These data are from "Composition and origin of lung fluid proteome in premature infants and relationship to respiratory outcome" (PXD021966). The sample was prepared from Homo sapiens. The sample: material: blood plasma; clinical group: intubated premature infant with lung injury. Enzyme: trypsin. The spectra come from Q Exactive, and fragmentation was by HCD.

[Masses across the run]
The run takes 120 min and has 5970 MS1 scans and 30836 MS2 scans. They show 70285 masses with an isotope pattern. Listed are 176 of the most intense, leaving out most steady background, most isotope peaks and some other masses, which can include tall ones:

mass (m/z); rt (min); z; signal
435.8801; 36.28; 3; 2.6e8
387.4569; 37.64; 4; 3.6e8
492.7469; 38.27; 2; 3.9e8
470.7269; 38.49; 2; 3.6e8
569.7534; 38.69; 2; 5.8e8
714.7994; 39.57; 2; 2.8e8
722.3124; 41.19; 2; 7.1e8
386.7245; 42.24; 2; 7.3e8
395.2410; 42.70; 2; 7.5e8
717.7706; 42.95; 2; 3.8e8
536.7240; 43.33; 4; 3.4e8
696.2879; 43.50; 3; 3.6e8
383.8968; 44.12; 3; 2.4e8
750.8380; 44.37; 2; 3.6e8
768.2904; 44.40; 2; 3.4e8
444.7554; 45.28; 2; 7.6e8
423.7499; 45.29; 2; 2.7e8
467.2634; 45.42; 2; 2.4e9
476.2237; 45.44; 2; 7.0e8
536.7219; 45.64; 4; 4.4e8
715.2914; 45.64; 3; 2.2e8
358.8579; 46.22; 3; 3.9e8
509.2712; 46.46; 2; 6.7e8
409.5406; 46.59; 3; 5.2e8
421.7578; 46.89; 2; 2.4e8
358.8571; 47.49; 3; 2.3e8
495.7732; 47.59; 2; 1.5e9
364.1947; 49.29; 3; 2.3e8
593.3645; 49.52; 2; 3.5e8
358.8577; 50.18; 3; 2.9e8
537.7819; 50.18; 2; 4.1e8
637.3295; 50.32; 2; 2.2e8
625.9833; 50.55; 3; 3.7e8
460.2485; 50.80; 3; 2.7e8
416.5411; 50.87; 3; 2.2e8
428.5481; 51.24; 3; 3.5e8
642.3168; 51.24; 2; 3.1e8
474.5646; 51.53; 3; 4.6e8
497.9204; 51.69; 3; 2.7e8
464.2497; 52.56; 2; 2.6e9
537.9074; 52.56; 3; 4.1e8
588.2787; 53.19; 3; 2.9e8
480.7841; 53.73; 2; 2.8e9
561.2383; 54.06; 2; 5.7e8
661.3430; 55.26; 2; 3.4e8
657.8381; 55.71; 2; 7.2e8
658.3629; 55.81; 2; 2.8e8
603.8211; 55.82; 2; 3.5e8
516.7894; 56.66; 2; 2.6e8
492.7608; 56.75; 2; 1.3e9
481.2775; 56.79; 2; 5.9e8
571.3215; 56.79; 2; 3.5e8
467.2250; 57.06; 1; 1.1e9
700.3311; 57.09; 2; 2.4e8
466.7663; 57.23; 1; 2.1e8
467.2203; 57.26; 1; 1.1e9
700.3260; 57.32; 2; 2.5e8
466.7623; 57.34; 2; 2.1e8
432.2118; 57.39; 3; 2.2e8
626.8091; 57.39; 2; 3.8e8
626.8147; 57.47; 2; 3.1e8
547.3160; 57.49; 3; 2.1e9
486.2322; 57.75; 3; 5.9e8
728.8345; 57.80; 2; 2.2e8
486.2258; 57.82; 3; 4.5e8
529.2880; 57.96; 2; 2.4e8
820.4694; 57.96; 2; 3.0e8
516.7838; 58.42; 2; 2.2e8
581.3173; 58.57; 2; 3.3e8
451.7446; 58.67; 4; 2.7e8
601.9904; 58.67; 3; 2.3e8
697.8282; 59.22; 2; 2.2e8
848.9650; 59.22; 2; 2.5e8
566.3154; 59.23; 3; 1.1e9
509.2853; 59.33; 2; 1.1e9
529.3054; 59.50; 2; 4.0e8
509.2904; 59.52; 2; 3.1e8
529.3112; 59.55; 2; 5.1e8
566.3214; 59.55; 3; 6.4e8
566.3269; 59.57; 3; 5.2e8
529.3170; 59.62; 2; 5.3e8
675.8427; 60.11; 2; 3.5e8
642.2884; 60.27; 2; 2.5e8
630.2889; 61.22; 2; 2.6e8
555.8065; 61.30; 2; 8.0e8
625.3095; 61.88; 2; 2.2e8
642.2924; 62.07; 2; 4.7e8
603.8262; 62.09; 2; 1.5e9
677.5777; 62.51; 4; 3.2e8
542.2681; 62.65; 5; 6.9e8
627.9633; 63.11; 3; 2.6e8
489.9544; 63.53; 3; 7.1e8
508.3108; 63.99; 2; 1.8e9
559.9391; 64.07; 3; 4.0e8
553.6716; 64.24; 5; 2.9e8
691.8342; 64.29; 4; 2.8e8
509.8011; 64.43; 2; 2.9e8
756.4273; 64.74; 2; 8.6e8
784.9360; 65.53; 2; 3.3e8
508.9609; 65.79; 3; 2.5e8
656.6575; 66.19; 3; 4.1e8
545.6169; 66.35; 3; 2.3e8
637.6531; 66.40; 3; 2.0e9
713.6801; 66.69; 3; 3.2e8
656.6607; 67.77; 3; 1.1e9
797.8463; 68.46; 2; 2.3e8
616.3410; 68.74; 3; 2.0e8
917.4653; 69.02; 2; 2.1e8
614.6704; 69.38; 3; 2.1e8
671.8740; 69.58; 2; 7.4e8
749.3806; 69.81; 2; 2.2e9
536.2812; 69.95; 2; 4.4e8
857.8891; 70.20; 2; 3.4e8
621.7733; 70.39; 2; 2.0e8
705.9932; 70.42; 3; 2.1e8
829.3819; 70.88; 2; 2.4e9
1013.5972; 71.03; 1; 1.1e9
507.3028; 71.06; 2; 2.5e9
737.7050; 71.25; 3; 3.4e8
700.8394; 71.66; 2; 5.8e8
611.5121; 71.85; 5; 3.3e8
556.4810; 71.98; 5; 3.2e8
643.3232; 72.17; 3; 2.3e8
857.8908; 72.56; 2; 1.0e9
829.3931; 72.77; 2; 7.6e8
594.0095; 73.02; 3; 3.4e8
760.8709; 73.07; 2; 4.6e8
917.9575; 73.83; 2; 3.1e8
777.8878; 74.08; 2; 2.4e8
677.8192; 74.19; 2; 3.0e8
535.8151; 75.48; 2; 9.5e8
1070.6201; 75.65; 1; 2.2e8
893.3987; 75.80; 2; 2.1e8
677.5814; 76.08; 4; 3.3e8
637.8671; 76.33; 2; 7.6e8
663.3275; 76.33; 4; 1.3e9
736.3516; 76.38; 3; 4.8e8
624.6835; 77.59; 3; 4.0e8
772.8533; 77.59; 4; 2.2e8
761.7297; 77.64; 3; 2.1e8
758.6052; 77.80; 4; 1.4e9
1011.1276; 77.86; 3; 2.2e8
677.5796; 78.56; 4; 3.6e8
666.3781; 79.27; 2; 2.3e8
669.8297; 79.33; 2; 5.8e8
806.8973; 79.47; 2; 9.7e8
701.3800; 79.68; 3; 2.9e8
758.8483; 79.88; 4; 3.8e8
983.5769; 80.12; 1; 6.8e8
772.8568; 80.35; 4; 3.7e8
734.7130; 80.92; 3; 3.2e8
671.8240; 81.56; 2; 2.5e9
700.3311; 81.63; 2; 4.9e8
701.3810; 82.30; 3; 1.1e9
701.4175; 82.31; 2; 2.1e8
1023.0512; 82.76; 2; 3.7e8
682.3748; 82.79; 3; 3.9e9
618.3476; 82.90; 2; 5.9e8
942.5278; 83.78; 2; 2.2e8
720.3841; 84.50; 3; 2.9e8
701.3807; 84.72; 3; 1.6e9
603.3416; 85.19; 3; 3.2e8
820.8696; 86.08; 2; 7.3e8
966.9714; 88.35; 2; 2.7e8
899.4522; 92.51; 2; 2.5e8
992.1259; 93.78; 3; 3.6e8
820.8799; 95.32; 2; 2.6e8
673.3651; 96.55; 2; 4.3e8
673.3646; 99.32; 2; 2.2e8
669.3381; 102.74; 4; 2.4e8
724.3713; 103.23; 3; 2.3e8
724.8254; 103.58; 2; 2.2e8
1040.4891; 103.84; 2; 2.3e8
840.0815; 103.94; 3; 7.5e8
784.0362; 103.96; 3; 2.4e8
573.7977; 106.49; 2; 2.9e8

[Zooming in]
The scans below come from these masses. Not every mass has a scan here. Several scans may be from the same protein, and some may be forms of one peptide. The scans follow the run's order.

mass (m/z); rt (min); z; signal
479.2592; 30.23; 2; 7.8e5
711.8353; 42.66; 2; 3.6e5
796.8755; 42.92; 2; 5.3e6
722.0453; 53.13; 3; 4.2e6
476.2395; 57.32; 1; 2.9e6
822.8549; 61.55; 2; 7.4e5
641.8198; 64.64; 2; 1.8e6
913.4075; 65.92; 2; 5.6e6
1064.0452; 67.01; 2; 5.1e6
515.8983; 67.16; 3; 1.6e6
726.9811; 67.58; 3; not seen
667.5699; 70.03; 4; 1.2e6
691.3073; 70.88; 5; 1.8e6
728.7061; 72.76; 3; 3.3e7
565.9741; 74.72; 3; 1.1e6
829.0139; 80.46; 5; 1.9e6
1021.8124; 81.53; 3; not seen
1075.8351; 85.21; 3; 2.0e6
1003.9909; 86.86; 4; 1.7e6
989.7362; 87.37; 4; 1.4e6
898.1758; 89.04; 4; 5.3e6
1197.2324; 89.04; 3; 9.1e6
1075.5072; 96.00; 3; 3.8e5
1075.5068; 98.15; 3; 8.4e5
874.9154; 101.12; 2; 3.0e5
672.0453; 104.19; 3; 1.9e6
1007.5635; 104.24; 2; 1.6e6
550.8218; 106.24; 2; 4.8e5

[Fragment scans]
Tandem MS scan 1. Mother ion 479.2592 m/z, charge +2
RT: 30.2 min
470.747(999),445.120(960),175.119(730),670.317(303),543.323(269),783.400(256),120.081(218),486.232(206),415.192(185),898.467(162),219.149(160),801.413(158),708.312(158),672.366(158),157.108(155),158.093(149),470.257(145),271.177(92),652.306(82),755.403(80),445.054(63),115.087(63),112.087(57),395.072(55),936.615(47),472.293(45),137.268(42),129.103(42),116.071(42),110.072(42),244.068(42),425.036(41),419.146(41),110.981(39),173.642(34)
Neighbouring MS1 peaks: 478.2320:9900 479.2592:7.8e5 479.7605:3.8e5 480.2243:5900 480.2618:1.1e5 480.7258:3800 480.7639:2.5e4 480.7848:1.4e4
Peak labels:
- 175.12: y1
- 472.29: y4
- 543.32: y5
- 672.37: y6
- 801.41: y7
- 415.19: b3
- 486.23: b4
- 670.32: b6
- 783.40: b7
- 157.11: y1-H2O
- 158.09: y1-NH3
- 271.18: y2-NH3
- 652.31: b6-H2O
- 755.40: a7
- 470.26: parent-H2O²⁺
- 470.75: parent-NH3²⁺
- 112.09: immonium R-NH3
Peptide candidates:
- REEAPSLR, 99%
Source protein: Fibrinogen beta chain (FGB, P02675)

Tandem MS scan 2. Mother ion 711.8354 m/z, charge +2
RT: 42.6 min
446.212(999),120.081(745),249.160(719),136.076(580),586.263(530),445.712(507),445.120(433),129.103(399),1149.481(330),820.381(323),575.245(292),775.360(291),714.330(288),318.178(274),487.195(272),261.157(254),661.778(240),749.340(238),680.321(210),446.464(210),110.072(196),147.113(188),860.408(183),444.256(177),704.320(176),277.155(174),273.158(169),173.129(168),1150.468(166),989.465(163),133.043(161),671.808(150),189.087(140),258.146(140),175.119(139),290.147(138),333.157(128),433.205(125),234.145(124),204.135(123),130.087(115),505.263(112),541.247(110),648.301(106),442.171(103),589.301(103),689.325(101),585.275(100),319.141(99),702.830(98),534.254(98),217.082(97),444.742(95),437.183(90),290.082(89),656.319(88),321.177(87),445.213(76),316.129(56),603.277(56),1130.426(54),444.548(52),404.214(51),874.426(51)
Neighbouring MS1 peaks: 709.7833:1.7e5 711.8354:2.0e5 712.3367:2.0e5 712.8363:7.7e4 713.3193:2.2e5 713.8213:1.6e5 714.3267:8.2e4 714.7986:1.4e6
Peak labels:
- 261.16: y2
- 318.18: y3
- 433.21: y4
- 534.25: y5
- 648.30: y6
- 749.34: y7
- 820.38: y8
- 333.16: b3
- 316.13: b3-NH3
- 487.20: b5-NH3
- 585.28: b6-H2O
- 586.26: b6-NH3
- 656.32: b7-H2O
- 702.83: parent-H2O²⁺
- 319.14: internal FGN
- 120.08: immonium F
Peptide candidates:
- QGFGNVATNTDGKN, 99%
Source protein: Fibrinogen beta chain (FGB, P02675)

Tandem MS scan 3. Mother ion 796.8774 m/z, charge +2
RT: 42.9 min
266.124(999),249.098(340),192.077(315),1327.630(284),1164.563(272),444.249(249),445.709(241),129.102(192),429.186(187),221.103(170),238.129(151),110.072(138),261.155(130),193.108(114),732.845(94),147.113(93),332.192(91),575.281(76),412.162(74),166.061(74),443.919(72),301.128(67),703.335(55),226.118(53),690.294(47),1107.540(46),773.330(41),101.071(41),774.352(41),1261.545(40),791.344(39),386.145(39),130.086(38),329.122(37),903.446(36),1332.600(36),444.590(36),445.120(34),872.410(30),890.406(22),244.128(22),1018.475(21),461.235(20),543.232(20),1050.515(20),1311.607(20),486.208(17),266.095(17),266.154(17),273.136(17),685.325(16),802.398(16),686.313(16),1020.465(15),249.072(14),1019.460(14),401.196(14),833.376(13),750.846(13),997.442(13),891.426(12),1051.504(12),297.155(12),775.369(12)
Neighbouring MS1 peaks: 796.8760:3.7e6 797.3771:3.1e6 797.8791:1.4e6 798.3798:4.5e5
Peak labels:
- 147.11: y1
- 261.16: y2
- 332.19: y3
- 461.24: y4
- 575.28: y5
- 703.34: y6
- 802.40: y7
- 903.45: y8
- 1050.52: y9
- 1107.54: y10
- 1164.56: y11
- 1327.63: y12
- 732.85: y13²⁺
- 266.12: b2
- 429.19: b3
- 486.21: b4
- 543.23: b5
- 690.29: b6
- 791.34: b7
- 890.41: b8
- 445.71: b8²⁺
- 1018.48: b9
- 1261.55: b11
- 1332.60: b12
- 129.10: y1-H2O
- 130.09: y1-NH3
- 244.13: y2-NH3
- 685.33: y6-H2O
- 686.31: y6-NH3
- 773.33: b7-H2O
- 872.41: b8-H2O
- 101.07: a1
- 238.13: a2
- 401.20: a3
- 273.14: internal HY-CO
- 301.13: internal HY
- 110.07: immonium H
Peptide candidates:
- (cam)-AHYGGFTVQNEANK, 75%
- AH(cam)YGGFTVQNEANK, 10%
- something else, 15%
Source protein: Fibrinogen beta chain (FGB, P02675)

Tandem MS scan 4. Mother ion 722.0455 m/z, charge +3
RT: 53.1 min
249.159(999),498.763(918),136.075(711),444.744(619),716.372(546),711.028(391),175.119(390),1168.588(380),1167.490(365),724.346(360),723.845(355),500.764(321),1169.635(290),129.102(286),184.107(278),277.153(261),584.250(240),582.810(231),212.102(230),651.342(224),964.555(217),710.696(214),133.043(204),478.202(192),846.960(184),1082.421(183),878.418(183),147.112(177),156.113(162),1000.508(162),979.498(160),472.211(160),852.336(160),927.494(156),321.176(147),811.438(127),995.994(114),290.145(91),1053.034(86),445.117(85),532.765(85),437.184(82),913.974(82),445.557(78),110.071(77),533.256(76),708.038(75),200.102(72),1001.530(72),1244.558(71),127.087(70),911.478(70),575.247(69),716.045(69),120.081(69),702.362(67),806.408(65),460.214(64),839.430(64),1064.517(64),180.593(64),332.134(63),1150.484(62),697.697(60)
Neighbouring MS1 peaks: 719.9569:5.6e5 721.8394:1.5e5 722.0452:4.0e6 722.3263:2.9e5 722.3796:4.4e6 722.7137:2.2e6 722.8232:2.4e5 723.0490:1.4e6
Peak labels:
- 175.12: y1
- 806.41: y8
- 1000.51: y10
- 500.76: y10²⁺
- 1168.59: y12
- 811.44: y16²⁺
- 846.96: y17²⁺
- 911.48: y18²⁺
- 472.21: b3
- 498.76: b8²⁺
- 582.81: b10²⁺
- 913.97: b18²⁺
- 995.99: y19-NH3²⁺
- 979.50: b8-NH3
- 716.05: parent-H2O³⁺
- 716.37: parent-NH3³⁺
- 136.08: immonium Y
Peptide candidates:
- RE(cam)EAPSLRPAPPPISGGGYR, 20%
- (cam)-REEAPSLRPAPPPISGGGYR, 10%
- REE(cam)APSLRPAPPPISGGGYR, 5%
- something else, 65%
Source protein: Fibrinogen beta chain (FGB, P02675), if the peptide is right

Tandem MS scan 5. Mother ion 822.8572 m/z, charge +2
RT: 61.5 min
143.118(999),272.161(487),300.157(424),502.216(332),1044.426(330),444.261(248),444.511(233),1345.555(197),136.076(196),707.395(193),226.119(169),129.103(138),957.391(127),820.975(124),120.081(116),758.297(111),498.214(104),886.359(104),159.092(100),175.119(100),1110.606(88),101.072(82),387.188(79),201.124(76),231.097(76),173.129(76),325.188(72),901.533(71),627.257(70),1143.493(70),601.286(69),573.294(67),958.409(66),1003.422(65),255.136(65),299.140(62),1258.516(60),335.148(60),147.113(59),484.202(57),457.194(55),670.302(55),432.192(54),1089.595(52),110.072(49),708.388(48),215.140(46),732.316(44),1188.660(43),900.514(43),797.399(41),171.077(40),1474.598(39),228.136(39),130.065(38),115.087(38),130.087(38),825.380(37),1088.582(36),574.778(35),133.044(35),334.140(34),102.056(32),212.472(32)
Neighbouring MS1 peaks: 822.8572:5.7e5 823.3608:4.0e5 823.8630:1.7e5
Peak labels:
- 175.12: y1
- 335.15: y2
- 498.21: y3
- 627.26: y4
- 758.30: y5
- 886.36: y6
- 957.39: y7
- 1044.43: y8
- 1143.49: y9
- 1258.52: y10
- 1345.56: y11
- 1474.60: y12
- 300.16: b2
- 387.19: b3
- 502.22: b4
- 601.29: b5
- 484.20: b4-H2O
- 670.30: b6-H2O
- 143.12: a1
- 272.16: a2
- 101.07: immonium Q
- 102.06: immonium E
- 133.04: immonium C(cam)
- 136.08: immonium Y
Peptide candidates:
- (cam)-LESDVSAQMEYC(cam)R, 80%
- something else, 20%
Source protein: Fibrinogen beta chain (FGB, P02675), if the peptide is right

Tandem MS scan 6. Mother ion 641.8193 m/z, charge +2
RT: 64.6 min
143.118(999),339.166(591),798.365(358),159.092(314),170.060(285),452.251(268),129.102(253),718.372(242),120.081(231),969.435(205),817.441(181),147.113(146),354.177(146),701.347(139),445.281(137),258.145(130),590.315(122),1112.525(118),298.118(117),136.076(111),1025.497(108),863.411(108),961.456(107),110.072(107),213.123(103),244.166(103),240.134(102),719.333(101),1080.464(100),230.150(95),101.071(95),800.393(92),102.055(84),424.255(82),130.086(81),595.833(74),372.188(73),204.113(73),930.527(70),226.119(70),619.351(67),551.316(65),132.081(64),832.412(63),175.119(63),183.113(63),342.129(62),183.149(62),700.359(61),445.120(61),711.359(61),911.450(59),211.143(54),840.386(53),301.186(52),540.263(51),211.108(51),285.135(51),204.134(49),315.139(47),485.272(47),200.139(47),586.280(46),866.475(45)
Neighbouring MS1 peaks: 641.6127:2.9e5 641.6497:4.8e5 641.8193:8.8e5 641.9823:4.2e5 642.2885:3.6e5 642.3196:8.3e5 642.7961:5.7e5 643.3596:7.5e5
Peak labels:
- 147.11: y1
- 798.37: y6
- 911.45: y7
- 1025.50: y8
- 1112.53: y9
- 258.15: b2
- 372.19: b3
- 485.27: b4
- 129.10: y1-H2O
- 130.09: y1-NH3
- 240.13: b2-H2O
- 354.18: b3-H2O
- 143.12: a1
- 230.15: a2
- 342.13: internal PDE
- 102.06: immonium E
- 120.08: immonium F
- 136.08: immonium Y
Peptide candidates:
- (cam)-ISNIPDEYFK, 85%
- something else, 15%
Source protein: Lumican (LUM, P51884)

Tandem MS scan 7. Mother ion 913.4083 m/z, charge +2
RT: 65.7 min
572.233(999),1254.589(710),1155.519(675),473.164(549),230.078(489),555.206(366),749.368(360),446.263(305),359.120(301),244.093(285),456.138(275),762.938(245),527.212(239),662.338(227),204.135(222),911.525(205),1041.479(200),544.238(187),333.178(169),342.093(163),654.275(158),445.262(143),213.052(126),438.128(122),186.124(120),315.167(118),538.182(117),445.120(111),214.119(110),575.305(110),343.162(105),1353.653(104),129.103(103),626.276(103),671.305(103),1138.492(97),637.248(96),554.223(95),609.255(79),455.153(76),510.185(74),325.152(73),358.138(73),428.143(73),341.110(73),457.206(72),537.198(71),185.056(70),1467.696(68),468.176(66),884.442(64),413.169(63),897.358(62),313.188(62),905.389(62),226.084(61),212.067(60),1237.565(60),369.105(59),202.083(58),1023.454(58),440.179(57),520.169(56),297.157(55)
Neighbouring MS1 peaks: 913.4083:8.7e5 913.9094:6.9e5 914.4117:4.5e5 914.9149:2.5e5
Peak labels:
- 204.14: y1
- 333.18: y2
- 446.26: y3
- 575.31: y4
- 662.34: y5
- 749.37: y6
- 1041.48: y8
- 1155.52: y9
- 1254.59: y10
- 1353.65: y11
- 1467.70: y12
- 230.08: b2
- 359.12: b3
- 473.16: b4
- 572.23: b5
- 671.31: b6
- 186.12: y1-H2O
- 315.17: y2-H2O
- 1138.49: y9-NH3
- 1237.57: y10-NH3
- 212.07: b2-H2O
- 213.05: b2-NH3
- 341.11: b3-H2O
- 342.09: b3-NH3
- 455.15: b4-H2O
- 456.14: b4-NH3
- 554.22: b5-H2O
- 555.21: b5-NH3
- 654.28: b6-NH3
- 897.36: b8-NH3
- 202.08: a2
- 544.24: a5
- 214.12: internal NV
- 226.08: internal NE-H2O
- 244.09: internal NE
- 313.19: internal NVV
- 325.15: internal ENV-H2O
- 343.16: internal ENV
- 358.14: internal NEN
- 457.21: internal NENV
Peptide candidates:
- DNENVVNEYSSELEK(cam), 60%
- DNENVVNEYSSELE(cam)K, 15%
- something else, 25%
Source protein: Fibrinogen beta chain (FGB, P02675), if the peptide is right

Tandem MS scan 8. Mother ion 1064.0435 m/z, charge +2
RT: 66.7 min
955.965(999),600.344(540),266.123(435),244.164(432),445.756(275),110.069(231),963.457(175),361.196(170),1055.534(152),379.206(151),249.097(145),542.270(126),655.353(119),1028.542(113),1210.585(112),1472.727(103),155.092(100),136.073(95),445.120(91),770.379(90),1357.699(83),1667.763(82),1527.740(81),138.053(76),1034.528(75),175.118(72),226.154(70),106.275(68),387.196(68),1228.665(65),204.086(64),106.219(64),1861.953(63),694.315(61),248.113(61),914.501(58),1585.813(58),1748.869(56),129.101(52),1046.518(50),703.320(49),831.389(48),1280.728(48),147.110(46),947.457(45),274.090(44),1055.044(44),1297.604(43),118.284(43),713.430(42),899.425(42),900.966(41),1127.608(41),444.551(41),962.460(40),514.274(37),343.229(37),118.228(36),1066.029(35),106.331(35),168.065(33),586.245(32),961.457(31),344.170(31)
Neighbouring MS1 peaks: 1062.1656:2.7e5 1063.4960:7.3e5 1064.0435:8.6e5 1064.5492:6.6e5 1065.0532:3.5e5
Peak labels:
- 175.12: y1
- 600.34: y5
- 713.43: y6
- 914.50: y8
- 1028.54: y9
- 1127.61: y10
- 1228.67: y11
- 1357.70: y12
- 1472.73: y13
- 1585.81: y14
- 1748.87: y15
- 1861.95: y16
- 266.12: b2
- 379.21: b3
- 542.27: b4
- 655.35: b5
- 770.38: b6
- 899.43: b7
- 1527.74: b13
- 248.11: b2-H2O
- 249.10: b2-NH3
- 361.20: b3-H2O
- 514.27: a4
- 1055.04: parent-H2O²⁺
- 1055.53: parent-NH3²⁺
- 110.07: immonium H
- 136.07: immonium Y
Peptide candidates:
- HQLYIDETVNSNIPTNLR, 99%
Source protein: Fibrinogen beta chain (FGB, P02675)

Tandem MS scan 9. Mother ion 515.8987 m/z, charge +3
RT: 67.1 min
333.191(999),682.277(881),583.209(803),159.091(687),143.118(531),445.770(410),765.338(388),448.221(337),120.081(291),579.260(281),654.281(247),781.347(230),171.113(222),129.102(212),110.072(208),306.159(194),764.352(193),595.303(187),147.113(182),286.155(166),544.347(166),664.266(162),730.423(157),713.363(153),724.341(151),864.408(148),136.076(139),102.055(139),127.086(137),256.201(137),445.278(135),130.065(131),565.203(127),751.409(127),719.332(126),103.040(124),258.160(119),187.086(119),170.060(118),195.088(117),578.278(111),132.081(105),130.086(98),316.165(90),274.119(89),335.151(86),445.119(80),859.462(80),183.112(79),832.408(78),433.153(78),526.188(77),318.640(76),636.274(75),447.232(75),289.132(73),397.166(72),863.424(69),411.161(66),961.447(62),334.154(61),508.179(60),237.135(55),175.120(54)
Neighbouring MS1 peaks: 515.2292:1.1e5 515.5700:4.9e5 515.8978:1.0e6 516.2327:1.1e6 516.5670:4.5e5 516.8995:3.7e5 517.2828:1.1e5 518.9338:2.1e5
Peak labels:
- 147.11: y1
- 333.19: y2
- 448.22: y3
- 579.26: y4
- 765.34: y5
- 864.41: y6
- 195.09: b2
- 411.16: b4
- 526.19: b5
- 583.21: b6
- 682.28: b7
- 781.35: b8
- 129.10: y1-H2O
- 130.09: y1-NH3
- 316.17: y2-NH3
- 508.18: b5-H2O
- 565.20: b6-H2O
- 664.27: b7-H2O
- 654.28: a7
- 258.16: internal VW-CO
- 286.16: internal VW
- 433.15: internal WMN(deam)
- 110.07: immonium H
- 159.09: immonium W
Peptide candidates:
- HGTDDGVVWMN(deam)WK, 99%
Source protein: Fibrinogen beta chain (FGB, P02675)

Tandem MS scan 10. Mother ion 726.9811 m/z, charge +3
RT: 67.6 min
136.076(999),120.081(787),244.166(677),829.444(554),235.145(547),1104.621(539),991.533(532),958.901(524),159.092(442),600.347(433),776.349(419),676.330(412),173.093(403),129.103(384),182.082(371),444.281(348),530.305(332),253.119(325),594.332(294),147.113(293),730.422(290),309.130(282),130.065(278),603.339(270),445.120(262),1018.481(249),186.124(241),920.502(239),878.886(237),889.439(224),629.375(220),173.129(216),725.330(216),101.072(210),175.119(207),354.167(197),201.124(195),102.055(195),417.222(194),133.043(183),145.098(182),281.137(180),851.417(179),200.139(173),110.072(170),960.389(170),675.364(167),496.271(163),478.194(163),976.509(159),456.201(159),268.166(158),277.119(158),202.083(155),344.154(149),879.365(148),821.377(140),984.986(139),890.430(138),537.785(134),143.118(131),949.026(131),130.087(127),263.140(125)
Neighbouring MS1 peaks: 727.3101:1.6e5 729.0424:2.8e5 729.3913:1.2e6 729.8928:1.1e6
Peak labels:
- 175.12: y1
- 417.22: y3
- 530.31: y4
- 629.38: y5
- 730.42: y6
- 821.38: y14²⁺
- 878.89: y15²⁺
- 958.90: y16²⁺
- 263.14: b2
- 235.15: a2
- 101.07: immonium Q
- 133.04: immonium C(cam)
- 136.08: immonium Y
- 159.09: immonium W
Peptide candidates:
- VYC(cam)DMNTENGGWTVIQNR with a sodium ion in place of a proton (+21.982 Da); the site is not settled, 40%
- something else, 60%
Source protein: Fibrinogen beta chain (FGB, P02675), if the peptide is right

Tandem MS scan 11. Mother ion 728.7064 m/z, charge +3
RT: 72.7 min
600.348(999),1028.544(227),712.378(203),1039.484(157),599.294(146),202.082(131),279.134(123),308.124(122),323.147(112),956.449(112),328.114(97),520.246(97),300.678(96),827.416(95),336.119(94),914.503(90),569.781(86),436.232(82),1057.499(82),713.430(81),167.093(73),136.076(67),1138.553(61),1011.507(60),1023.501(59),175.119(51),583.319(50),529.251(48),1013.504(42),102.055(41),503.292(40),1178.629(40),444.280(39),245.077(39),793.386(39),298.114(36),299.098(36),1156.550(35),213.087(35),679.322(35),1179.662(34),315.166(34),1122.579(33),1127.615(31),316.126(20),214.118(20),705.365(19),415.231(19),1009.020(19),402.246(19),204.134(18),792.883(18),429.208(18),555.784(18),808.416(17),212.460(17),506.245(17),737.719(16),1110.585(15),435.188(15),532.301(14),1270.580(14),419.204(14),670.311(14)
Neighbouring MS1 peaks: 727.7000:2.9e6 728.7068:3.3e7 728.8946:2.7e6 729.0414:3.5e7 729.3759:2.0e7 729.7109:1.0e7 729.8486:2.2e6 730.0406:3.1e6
Compared with scan 8, this peptide measures about 57.02 Da heavier. Shared peaks include scan 8's y1, y5, y6, y8, y9 and y10. Shifted by that mass: scan 8's b2 to 323.15, b3 to 436.23, b4 to 599.29, b5 to 712.38, b7 to 956.45.
Peak labels:
- 175.12: y1
- 402.25: y3
- 503.29: y4
- 600.35: y5
- 300.68: y5²⁺
- 713.43: y6
- 914.50: y8
- 1028.54: y9
- 1127.62: y10
- 323.15: b2
- 436.23: b3
- 599.29: b4
- 712.38: b5
- 956.45: b7
- 1057.50: b8
- 529.25: b8²⁺
- 1156.55: b9
- 679.32: b11²⁺
- 792.88: b13²⁺
- 583.32: y5-NH3
- 1110.59: y10-NH3
- 419.20: b3-NH3
- 1039.48: b8-H2O
- 520.25: b8-H2O²⁺
- 1138.55: b9-H2O
- 569.78: b9-H2O²⁺
- 670.31: b11-H2O²⁺
- 167.09: a1
- 202.08: internal NS
- 214.12: internal VN
- 245.08: internal DE
- 298.11: internal NSN-H2O
- 315.17: internal TVN
- 316.13: internal NSN
- 429.21: internal NSNI
- 102.06: immonium E
- 136.08: immonium Y
Peptide candidates:
- H(cam)QLYIDETVNSNIPTNLR, 50%
- (cam)-HQLYIDETVNSNIPTNLR, 20%
- something else, 30%
Source protein: Fibrinogen beta chain (FGB, P02675), if the peptide is right

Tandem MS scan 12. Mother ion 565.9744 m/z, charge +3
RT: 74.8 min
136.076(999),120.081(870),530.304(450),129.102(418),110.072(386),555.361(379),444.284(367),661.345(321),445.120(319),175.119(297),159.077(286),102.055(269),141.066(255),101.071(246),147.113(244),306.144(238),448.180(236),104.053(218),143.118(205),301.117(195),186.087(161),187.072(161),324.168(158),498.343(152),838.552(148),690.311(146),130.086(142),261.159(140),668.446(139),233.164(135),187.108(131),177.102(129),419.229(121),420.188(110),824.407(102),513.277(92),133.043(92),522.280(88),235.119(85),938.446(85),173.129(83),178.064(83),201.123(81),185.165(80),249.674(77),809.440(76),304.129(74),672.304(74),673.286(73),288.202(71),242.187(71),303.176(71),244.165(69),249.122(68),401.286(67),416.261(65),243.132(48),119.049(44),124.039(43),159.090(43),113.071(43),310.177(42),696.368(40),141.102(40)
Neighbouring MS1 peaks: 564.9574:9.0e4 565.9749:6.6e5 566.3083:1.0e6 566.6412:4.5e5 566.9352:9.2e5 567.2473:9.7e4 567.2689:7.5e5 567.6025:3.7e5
Peak labels:
- 175.12: y1
- 288.20: y2
- 401.29: y3
- 498.34: y4
- 249.67: y4²⁺
- 555.36: y5
- 668.45: y6
- 838.55: y8
- 187.07: b2
- 159.08: a2
- 102.06: immonium E
- 110.07: immonium H
- 136.08: immonium Y
Peptide candidates:
- GEYEEHLGILGPIIR, 99%
Source protein: Coagulation factor V (F5, P12259)

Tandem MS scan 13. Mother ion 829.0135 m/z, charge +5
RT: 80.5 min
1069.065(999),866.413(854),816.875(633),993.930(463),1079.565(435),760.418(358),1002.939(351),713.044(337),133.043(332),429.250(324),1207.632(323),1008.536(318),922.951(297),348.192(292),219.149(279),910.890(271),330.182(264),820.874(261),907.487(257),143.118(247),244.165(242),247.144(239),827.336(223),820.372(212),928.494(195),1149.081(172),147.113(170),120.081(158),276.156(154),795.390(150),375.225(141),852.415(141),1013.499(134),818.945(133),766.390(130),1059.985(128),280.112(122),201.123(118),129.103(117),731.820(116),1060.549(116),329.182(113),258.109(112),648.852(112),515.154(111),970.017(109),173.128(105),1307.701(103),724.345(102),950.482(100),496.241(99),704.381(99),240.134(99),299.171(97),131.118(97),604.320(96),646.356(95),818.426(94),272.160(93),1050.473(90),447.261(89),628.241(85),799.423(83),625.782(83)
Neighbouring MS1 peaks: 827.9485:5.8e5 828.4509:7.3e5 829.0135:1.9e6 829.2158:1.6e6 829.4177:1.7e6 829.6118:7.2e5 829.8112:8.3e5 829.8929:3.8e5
Peak labels:
- 970.02: y16²⁺
- 1069.07: y18²⁺
- 713.04: y18³⁺
- 1149.08: y19²⁺
- 766.39: y19³⁺
- 625.78: b12²⁺
- 731.82: b14²⁺
- 816.88: b16²⁺
- 866.41: b17²⁺
- 922.95: b18²⁺
- 1060.55: y18-NH3²⁺
- 133.04: immonium C(cam)
Peptide candidates:
- KAPDAGGC(cam)LH(cam)ADPDLGVLC(cam)PTGC(cam)QLQEALLQQERPIR, 20%
- KAPDAGGC(cam)LHAD(cam)PDLGVLC(cam)PTGC(cam)QLQEALLQQERPIR, 5%
- KAPD(cam)AGGC(cam)LHADPDLGVLC(cam)PTGC(cam)QLQEALLQQERPIR, 5%
- something else, 70%
Source protein: Fibrinogen beta chain (FGB, P02675), if the peptide is right

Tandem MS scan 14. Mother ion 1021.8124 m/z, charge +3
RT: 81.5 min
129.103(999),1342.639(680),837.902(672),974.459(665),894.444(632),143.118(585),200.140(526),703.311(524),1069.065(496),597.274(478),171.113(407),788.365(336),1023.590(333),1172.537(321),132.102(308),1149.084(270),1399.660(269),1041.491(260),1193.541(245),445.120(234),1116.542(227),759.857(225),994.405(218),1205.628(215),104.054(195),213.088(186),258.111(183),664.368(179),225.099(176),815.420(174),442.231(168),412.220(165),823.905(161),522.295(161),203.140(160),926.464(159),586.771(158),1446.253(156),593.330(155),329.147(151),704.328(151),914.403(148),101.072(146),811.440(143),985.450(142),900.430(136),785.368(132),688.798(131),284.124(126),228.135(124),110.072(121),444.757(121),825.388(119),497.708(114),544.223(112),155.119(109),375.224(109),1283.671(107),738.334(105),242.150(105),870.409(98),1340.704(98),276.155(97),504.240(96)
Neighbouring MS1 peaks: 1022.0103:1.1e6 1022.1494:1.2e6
Peak labels:
- 132.10: y1
- 203.14: y2
- 1116.54: y10
- 200.14: b2
- 412.22: b4
- 870.41: b9
- 504.24: b10²⁺
- 1193.54: b12
- 597.27: b12²⁺
- 703.31: b14²⁺
- 759.86: b15²⁺
- 788.37: b16²⁺
- 837.90: b17²⁺
- 894.44: b18²⁺
- 974.46: b19²⁺
- 442.23: y4-H2O
- 900.43: y8-H2O
- 284.12: internal APD
- 329.15: internal QEA
- 544.22: internal PTGC(cam)Q
- 101.07: immonium Q
- 110.07: immonium H
Peptide candidates:
- KAPDAGGC(cam)LHADPDLGVLC(cam)PTGC(cam)QLQEAL, 90%
Source protein: Fibrinogen beta chain (FGB, P02675)

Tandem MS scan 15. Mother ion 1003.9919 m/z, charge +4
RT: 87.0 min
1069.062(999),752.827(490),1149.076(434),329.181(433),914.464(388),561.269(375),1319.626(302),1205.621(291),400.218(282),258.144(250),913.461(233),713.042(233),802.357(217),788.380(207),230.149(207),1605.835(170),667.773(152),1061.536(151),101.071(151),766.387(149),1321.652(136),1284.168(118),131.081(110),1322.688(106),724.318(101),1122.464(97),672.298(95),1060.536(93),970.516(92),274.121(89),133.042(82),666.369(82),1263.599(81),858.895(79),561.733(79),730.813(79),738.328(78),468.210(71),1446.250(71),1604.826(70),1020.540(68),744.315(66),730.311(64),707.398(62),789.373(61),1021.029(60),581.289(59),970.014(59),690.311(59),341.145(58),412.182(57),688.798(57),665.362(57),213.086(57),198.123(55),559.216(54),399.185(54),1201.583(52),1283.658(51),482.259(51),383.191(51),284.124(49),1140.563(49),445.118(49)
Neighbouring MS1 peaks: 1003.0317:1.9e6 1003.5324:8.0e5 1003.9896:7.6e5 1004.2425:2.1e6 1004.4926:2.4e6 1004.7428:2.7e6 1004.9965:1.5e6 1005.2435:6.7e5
Peak labels:
- 970.01: y16²⁺
- 1020.54: y17²⁺
- 1069.06: y18²⁺
- 713.04: y18³⁺
- 1149.08: y19²⁺
- 766.39: y19³⁺
- 1205.62: y20²⁺
- 1283.66: y22²⁺
- 1446.25: y25²⁺
- 284.12: b3
- 412.18: b5
- 1122.46: b11
- 561.73: b11²⁺
- 667.77: b13²⁺
- 724.32: b14²⁺
- 752.83: b15²⁺
- 802.36: b16²⁺
- 858.90: b17²⁺
- 1060.54: y18-NH3²⁺
- 1140.56: y19-NH3²⁺
- 213.09: internal PD
- 274.12: internal C(cam)L
- 341.15: internal PDAG
- 383.19: internal PDLG
- 482.26: internal PDLGV
- 101.07: immonium Q
- 133.04: immonium C(cam)
- 970.52: y16²⁺ 13C
- 1284.17: y22²⁺ 13C
Peptide candidates:
- APDAGGC(cam)LH(cam)ADPDLGVLC(cam)PTGC(cam)QLQEALLQQERPIR, 15%
- (cam)-APDAGGC(cam)LHADPDLGVLC(cam)PTGC(cam)QLQEALLQQERPIR, 10%
- APD(cam)AGGC(cam)LHADPDLGVLC(cam)PTGC(cam)QLQEALLQQERPIR, 5%
- something else, 70%
Source protein: Fibrinogen beta chain (FGB, P02675), if the peptide is right

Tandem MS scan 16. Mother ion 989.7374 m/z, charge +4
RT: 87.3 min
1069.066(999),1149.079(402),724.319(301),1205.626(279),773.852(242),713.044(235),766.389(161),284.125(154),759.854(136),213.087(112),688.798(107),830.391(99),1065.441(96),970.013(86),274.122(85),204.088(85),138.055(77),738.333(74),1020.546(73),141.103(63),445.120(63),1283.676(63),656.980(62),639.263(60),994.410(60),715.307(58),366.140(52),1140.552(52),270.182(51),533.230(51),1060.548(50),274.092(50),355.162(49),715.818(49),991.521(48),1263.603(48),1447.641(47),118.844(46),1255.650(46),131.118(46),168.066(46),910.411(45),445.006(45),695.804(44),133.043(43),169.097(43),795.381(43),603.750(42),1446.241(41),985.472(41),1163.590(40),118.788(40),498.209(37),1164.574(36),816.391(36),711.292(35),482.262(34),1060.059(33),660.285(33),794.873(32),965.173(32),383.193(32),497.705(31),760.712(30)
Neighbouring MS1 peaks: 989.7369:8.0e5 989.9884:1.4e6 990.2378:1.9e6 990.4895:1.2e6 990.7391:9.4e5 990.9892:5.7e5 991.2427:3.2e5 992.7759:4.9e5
Peak labels:
- 970.01: y16²⁺
- 1020.55: y17²⁺
- 1069.07: y18²⁺
- 713.04: y18³⁺
- 1149.08: y19²⁺
- 766.39: y19³⁺
- 1205.63: y20²⁺
- 1283.68: y22²⁺
- 1446.24: y25²⁺
- 169.10: b2
- 284.13: b3
- 355.16: b4
- 1065.44: b11
- 533.23: b11²⁺
- 639.26: b13²⁺
- 695.80: b14²⁺
- 1447.64: b15
- 724.32: b15²⁺
- 773.85: b16²⁺
- 830.39: b17²⁺
- 910.41: b18²⁺
- 1060.06: y18-H2O²⁺
- 1060.55: y18-NH3²⁺
- 1140.55: y19-NH3²⁺
- 715.31: b15-H2O²⁺
- 141.10: a2
- 985.47: parent-NH3⁴⁺
- 213.09: internal PD
- 270.18: internal LGV
- 274.12: internal C(cam)L
- 383.19: internal PDLG
- 482.26: internal PDLGV
- 133.04: immonium C(cam)
Peptide candidates:
- APDAGGC(cam)LHADPDLGVLC(cam)PTGC(cam)QLQEALLQQERPIR, 90%
Source protein: Fibrinogen beta chain (FGB, P02675)

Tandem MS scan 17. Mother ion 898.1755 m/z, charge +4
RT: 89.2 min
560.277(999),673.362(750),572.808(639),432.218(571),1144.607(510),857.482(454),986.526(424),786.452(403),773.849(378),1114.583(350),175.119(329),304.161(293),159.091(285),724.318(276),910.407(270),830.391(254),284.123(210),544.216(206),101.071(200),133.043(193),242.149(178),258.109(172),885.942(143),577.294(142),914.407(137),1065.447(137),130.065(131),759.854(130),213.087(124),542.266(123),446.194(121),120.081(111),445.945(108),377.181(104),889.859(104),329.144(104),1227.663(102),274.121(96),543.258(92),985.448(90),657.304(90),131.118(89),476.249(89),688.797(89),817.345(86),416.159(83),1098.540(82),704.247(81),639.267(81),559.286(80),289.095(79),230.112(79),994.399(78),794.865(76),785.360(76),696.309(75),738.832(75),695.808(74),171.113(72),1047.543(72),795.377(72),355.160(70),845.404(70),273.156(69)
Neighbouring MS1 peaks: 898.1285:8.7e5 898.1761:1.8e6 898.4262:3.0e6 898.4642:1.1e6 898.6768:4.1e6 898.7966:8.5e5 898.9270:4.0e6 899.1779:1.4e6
Relative to scan 16, the neutral mass is about 366.25 Da lighter. Recurring here: that scan's b4, b11, b13²⁺, b14²⁺, b15²⁺, b16²⁺, b17²⁺ and b18²⁺. Shifted by that mass, divided by the ion's charge: that scan's y18²⁺ to 885.94 (y15²⁺ here).
Peak labels:
- 175.12: y1
- 304.16: y2
- 432.22: y3
- 560.28: y4
- 673.36: y5
- 786.45: y6
- 857.48: y7
- 986.53: y8
- 1114.58: y9
- 1227.66: y10
- 885.94: y15²⁺
- 284.12: b3
- 355.16: b4
- 1065.45: b11
- 639.27: b13²⁺
- 695.81: b14²⁺
- 724.32: b15²⁺
- 773.85: b16²⁺
- 830.39: b17²⁺
- 910.41: b18²⁺
- 542.27: y4-H2O
- 171.11: internal LG
- 213.09: internal PD
- 230.11: internal QE-CO
- 242.15: internal QL
- 258.11: internal QE
- 274.12: internal C(cam)L
- 289.10: internal C(cam)Q
- 329.14: internal QEA
- 416.16: internal C(cam)PTG
- 544.22: internal PTGC(cam)Q
- 657.30: internal PTGC(cam)QL
- 101.07: immonium Q
- 133.04: immonium C(cam)
- 696.31: b14²⁺ 13C
Peptide candidates:
- APDAGGC(cam)LHADPDLGVLC(cam)PTGC(cam)QLQEALLQQER, 99%
Source protein: Fibrinogen beta chain (FGB, P02675)

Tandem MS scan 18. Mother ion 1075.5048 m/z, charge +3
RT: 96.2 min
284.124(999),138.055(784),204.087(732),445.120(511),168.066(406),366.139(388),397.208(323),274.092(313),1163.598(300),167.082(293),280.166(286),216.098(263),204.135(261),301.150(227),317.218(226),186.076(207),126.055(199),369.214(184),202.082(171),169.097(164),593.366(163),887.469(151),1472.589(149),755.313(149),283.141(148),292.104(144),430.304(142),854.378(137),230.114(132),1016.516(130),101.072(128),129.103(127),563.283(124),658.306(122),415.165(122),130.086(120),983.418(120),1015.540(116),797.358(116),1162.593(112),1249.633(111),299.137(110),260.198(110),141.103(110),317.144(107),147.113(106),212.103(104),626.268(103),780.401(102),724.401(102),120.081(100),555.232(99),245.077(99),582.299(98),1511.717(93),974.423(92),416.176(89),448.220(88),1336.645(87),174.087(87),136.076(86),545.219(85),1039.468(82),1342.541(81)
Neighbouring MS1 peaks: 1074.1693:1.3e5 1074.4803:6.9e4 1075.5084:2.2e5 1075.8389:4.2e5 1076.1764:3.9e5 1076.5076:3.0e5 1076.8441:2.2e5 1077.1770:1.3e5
Peak labels: -
Peptide candidates: none found

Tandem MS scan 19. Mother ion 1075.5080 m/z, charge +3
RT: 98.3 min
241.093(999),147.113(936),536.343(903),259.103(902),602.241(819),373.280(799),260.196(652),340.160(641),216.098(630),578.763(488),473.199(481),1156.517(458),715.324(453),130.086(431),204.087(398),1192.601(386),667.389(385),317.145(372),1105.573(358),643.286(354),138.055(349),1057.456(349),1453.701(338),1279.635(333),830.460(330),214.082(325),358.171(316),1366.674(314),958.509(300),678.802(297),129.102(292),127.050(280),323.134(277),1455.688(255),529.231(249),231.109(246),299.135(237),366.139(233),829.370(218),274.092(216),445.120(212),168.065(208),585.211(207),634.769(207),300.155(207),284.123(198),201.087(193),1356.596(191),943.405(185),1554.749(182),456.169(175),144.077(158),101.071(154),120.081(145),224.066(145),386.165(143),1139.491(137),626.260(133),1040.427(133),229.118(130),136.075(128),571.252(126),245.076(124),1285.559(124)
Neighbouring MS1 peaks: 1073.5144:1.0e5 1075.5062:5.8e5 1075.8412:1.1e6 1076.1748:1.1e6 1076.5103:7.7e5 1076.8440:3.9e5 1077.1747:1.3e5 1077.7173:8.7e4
Peak labels: -
Peptide candidates: none found

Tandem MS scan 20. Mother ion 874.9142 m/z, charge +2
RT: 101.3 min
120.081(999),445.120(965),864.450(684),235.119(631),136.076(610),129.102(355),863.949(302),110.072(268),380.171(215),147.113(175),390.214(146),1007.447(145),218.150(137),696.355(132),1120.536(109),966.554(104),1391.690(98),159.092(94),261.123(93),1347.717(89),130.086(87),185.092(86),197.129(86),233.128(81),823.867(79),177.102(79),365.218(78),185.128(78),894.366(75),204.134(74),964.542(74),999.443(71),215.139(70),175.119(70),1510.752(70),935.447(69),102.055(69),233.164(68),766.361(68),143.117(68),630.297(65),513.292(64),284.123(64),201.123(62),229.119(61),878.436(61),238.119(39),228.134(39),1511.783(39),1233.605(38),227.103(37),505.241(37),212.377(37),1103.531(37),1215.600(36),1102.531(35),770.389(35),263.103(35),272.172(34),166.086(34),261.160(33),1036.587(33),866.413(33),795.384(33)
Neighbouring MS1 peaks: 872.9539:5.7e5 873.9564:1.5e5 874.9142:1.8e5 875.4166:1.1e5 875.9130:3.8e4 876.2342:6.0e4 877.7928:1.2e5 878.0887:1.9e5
Peak labels: -
Peptide candidates: no reliable match

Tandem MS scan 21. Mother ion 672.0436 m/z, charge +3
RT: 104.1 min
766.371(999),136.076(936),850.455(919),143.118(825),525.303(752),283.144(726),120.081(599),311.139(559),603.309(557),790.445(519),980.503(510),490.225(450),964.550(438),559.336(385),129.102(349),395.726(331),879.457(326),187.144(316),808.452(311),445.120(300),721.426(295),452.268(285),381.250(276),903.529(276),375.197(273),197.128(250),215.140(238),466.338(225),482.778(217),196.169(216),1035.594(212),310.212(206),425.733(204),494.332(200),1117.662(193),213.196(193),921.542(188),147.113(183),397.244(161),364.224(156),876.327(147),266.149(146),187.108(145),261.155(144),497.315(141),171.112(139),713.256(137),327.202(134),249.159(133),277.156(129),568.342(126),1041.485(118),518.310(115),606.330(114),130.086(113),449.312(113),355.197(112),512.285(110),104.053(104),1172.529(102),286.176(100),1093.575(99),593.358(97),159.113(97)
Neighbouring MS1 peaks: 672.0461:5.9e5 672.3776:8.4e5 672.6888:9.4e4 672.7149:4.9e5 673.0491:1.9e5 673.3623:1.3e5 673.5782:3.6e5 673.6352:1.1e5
Peak labels:
- 147.11: y1
- 261.16: y2
- 375.20: y3
- 490.23: y4
- 603.31: y5
- 766.37: y6
- 879.46: y7
- 980.50: y8
- 171.11: b1
- 355.20: b3
- 525.30: b5
- 721.43: b7
- 808.45: b8
- 921.54: b9
- 129.10: y1-H2O
- 130.09: y1-NH3
- 790.45: b8-H2O
- 903.53: b9-H2O
- 1117.66: b11-H2O
- 143.12: a1
- 327.20: a3
- 159.11: internal VS-CO
- 187.11: internal VS
- 187.14: internal LT-CO
- 197.13: internal PV
- 215.14: internal LT
- 249.16: internal LY-CO
- 277.16: internal LY
- 310.21: internal LPV
- 397.24: internal LPVS
- 136.08: immonium Y
Peptide candidates:
- (cam)-LPSGLPVSLLTLYLDNNK, 85%
- something else, 15%
Source protein: Lumican (LUM, P51884)

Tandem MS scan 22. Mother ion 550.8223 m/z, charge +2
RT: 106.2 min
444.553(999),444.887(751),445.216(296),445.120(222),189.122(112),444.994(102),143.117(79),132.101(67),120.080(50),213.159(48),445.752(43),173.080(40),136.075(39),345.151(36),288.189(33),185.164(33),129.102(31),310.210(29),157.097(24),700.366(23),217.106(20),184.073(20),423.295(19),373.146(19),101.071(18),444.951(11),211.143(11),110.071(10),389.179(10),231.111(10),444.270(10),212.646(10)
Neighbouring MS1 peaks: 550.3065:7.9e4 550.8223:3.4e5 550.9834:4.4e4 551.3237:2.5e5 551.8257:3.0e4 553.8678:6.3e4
Peak labels:
- 132.10: y1
- 189.12: y2
- 288.19: y3
- 700.37: b6
- 373.15: b3-H2O
- 120.08: immonium F
Peptide candidates:
- EFNPLVIVGL, 65%
- something else, 35%
Source protein: Coagulation factor V (F5, P12259), if the peptide is right

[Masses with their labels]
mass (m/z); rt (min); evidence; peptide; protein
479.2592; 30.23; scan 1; REEAPSLR; FGB
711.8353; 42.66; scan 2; QGFGNVATNTDGKN; FGB
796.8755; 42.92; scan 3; (cam)-AHYGGFTVQNEANK (site uncertain); FGB
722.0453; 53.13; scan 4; RE(cam)EAPSLRPAPPPISGGGYR (only a guess); FGB, if the peptide is right
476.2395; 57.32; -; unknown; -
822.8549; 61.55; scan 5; (cam)-LESDVSAQMEYC(cam)R (uncertain); FGB, if the peptide is right
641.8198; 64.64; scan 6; (cam)-ISNIPDEYFK; LUM
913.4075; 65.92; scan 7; DNENVVNEYSSELEK(cam) (uncertain); FGB, if the peptide is right
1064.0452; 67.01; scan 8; HQLYIDETVNSNIPTNLR; FGB
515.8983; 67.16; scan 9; HGTDDGVVWMN(deam)WK; FGB
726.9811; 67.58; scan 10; VYC(cam)DMNTENGGWTVIQNR + a sodium ion in place of a proton (+21.982 Da) (site open) (only a guess); FGB, if the peptide is right
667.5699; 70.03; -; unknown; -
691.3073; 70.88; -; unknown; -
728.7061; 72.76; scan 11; H(cam)QLYIDETVNSNIPTNLR (uncertain); FGB, if the peptide is right
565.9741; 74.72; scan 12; GEYEEHLGILGPIIR; F5
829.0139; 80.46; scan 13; KAPDAGGC(cam)LH(cam)ADPDLGVLC(cam)PTGC(cam)QLQEALLQQERPIR (only a guess); FGB, if the peptide is right
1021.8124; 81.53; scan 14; KAPDAGGC(cam)LHADPDLGVLC(cam)PTGC(cam)QLQEAL; FGB
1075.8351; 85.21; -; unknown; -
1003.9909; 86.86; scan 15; APDAGGC(cam)LH(cam)ADPDLGVLC(cam)PTGC(cam)QLQEALLQQERPIR (only a guess); FGB, if the peptide is right
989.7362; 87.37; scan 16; APDAGGC(cam)LHADPDLGVLC(cam)PTGC(cam)QLQEALLQQERPIR; FGB
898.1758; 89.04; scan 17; APDAGGC(cam)LHADPDLGVLC(cam)PTGC(cam)QLQEALLQQER; FGB
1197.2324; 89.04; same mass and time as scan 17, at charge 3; APDAGGC(cam)LHADPDLGVLC(cam)PTGC(cam)QLQEALLQQER; FGB
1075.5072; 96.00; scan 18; unknown; -
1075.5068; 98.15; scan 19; unknown; -
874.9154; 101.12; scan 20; unknown; -
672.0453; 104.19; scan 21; (cam)-LPSGLPVSLLTLYLDNNK; LUM
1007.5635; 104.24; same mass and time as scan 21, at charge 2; (cam)-LPSGLPVSLLTLYLDNNK; LUM
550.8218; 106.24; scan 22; EFNPLVIVGL (uncertain); F5, if the peptide is right

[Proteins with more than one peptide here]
- Scans 1, 2, 3, 8, 9, 14, 16 and 17: 8 peptides of Fibrinogen beta chain (FGB, P02675). These scans cover residues 53-60, 88-124, 179-196, 301-314, 354-367 and 459-471 of its 491 residues. Scans 4, 5, 7, 10, 11, 13 and 15 may belong here too.
- Scans 6 and 21: 2 peptides of Lumican (LUM, P51884). These scans cover residues 199-226 of its 338 residues.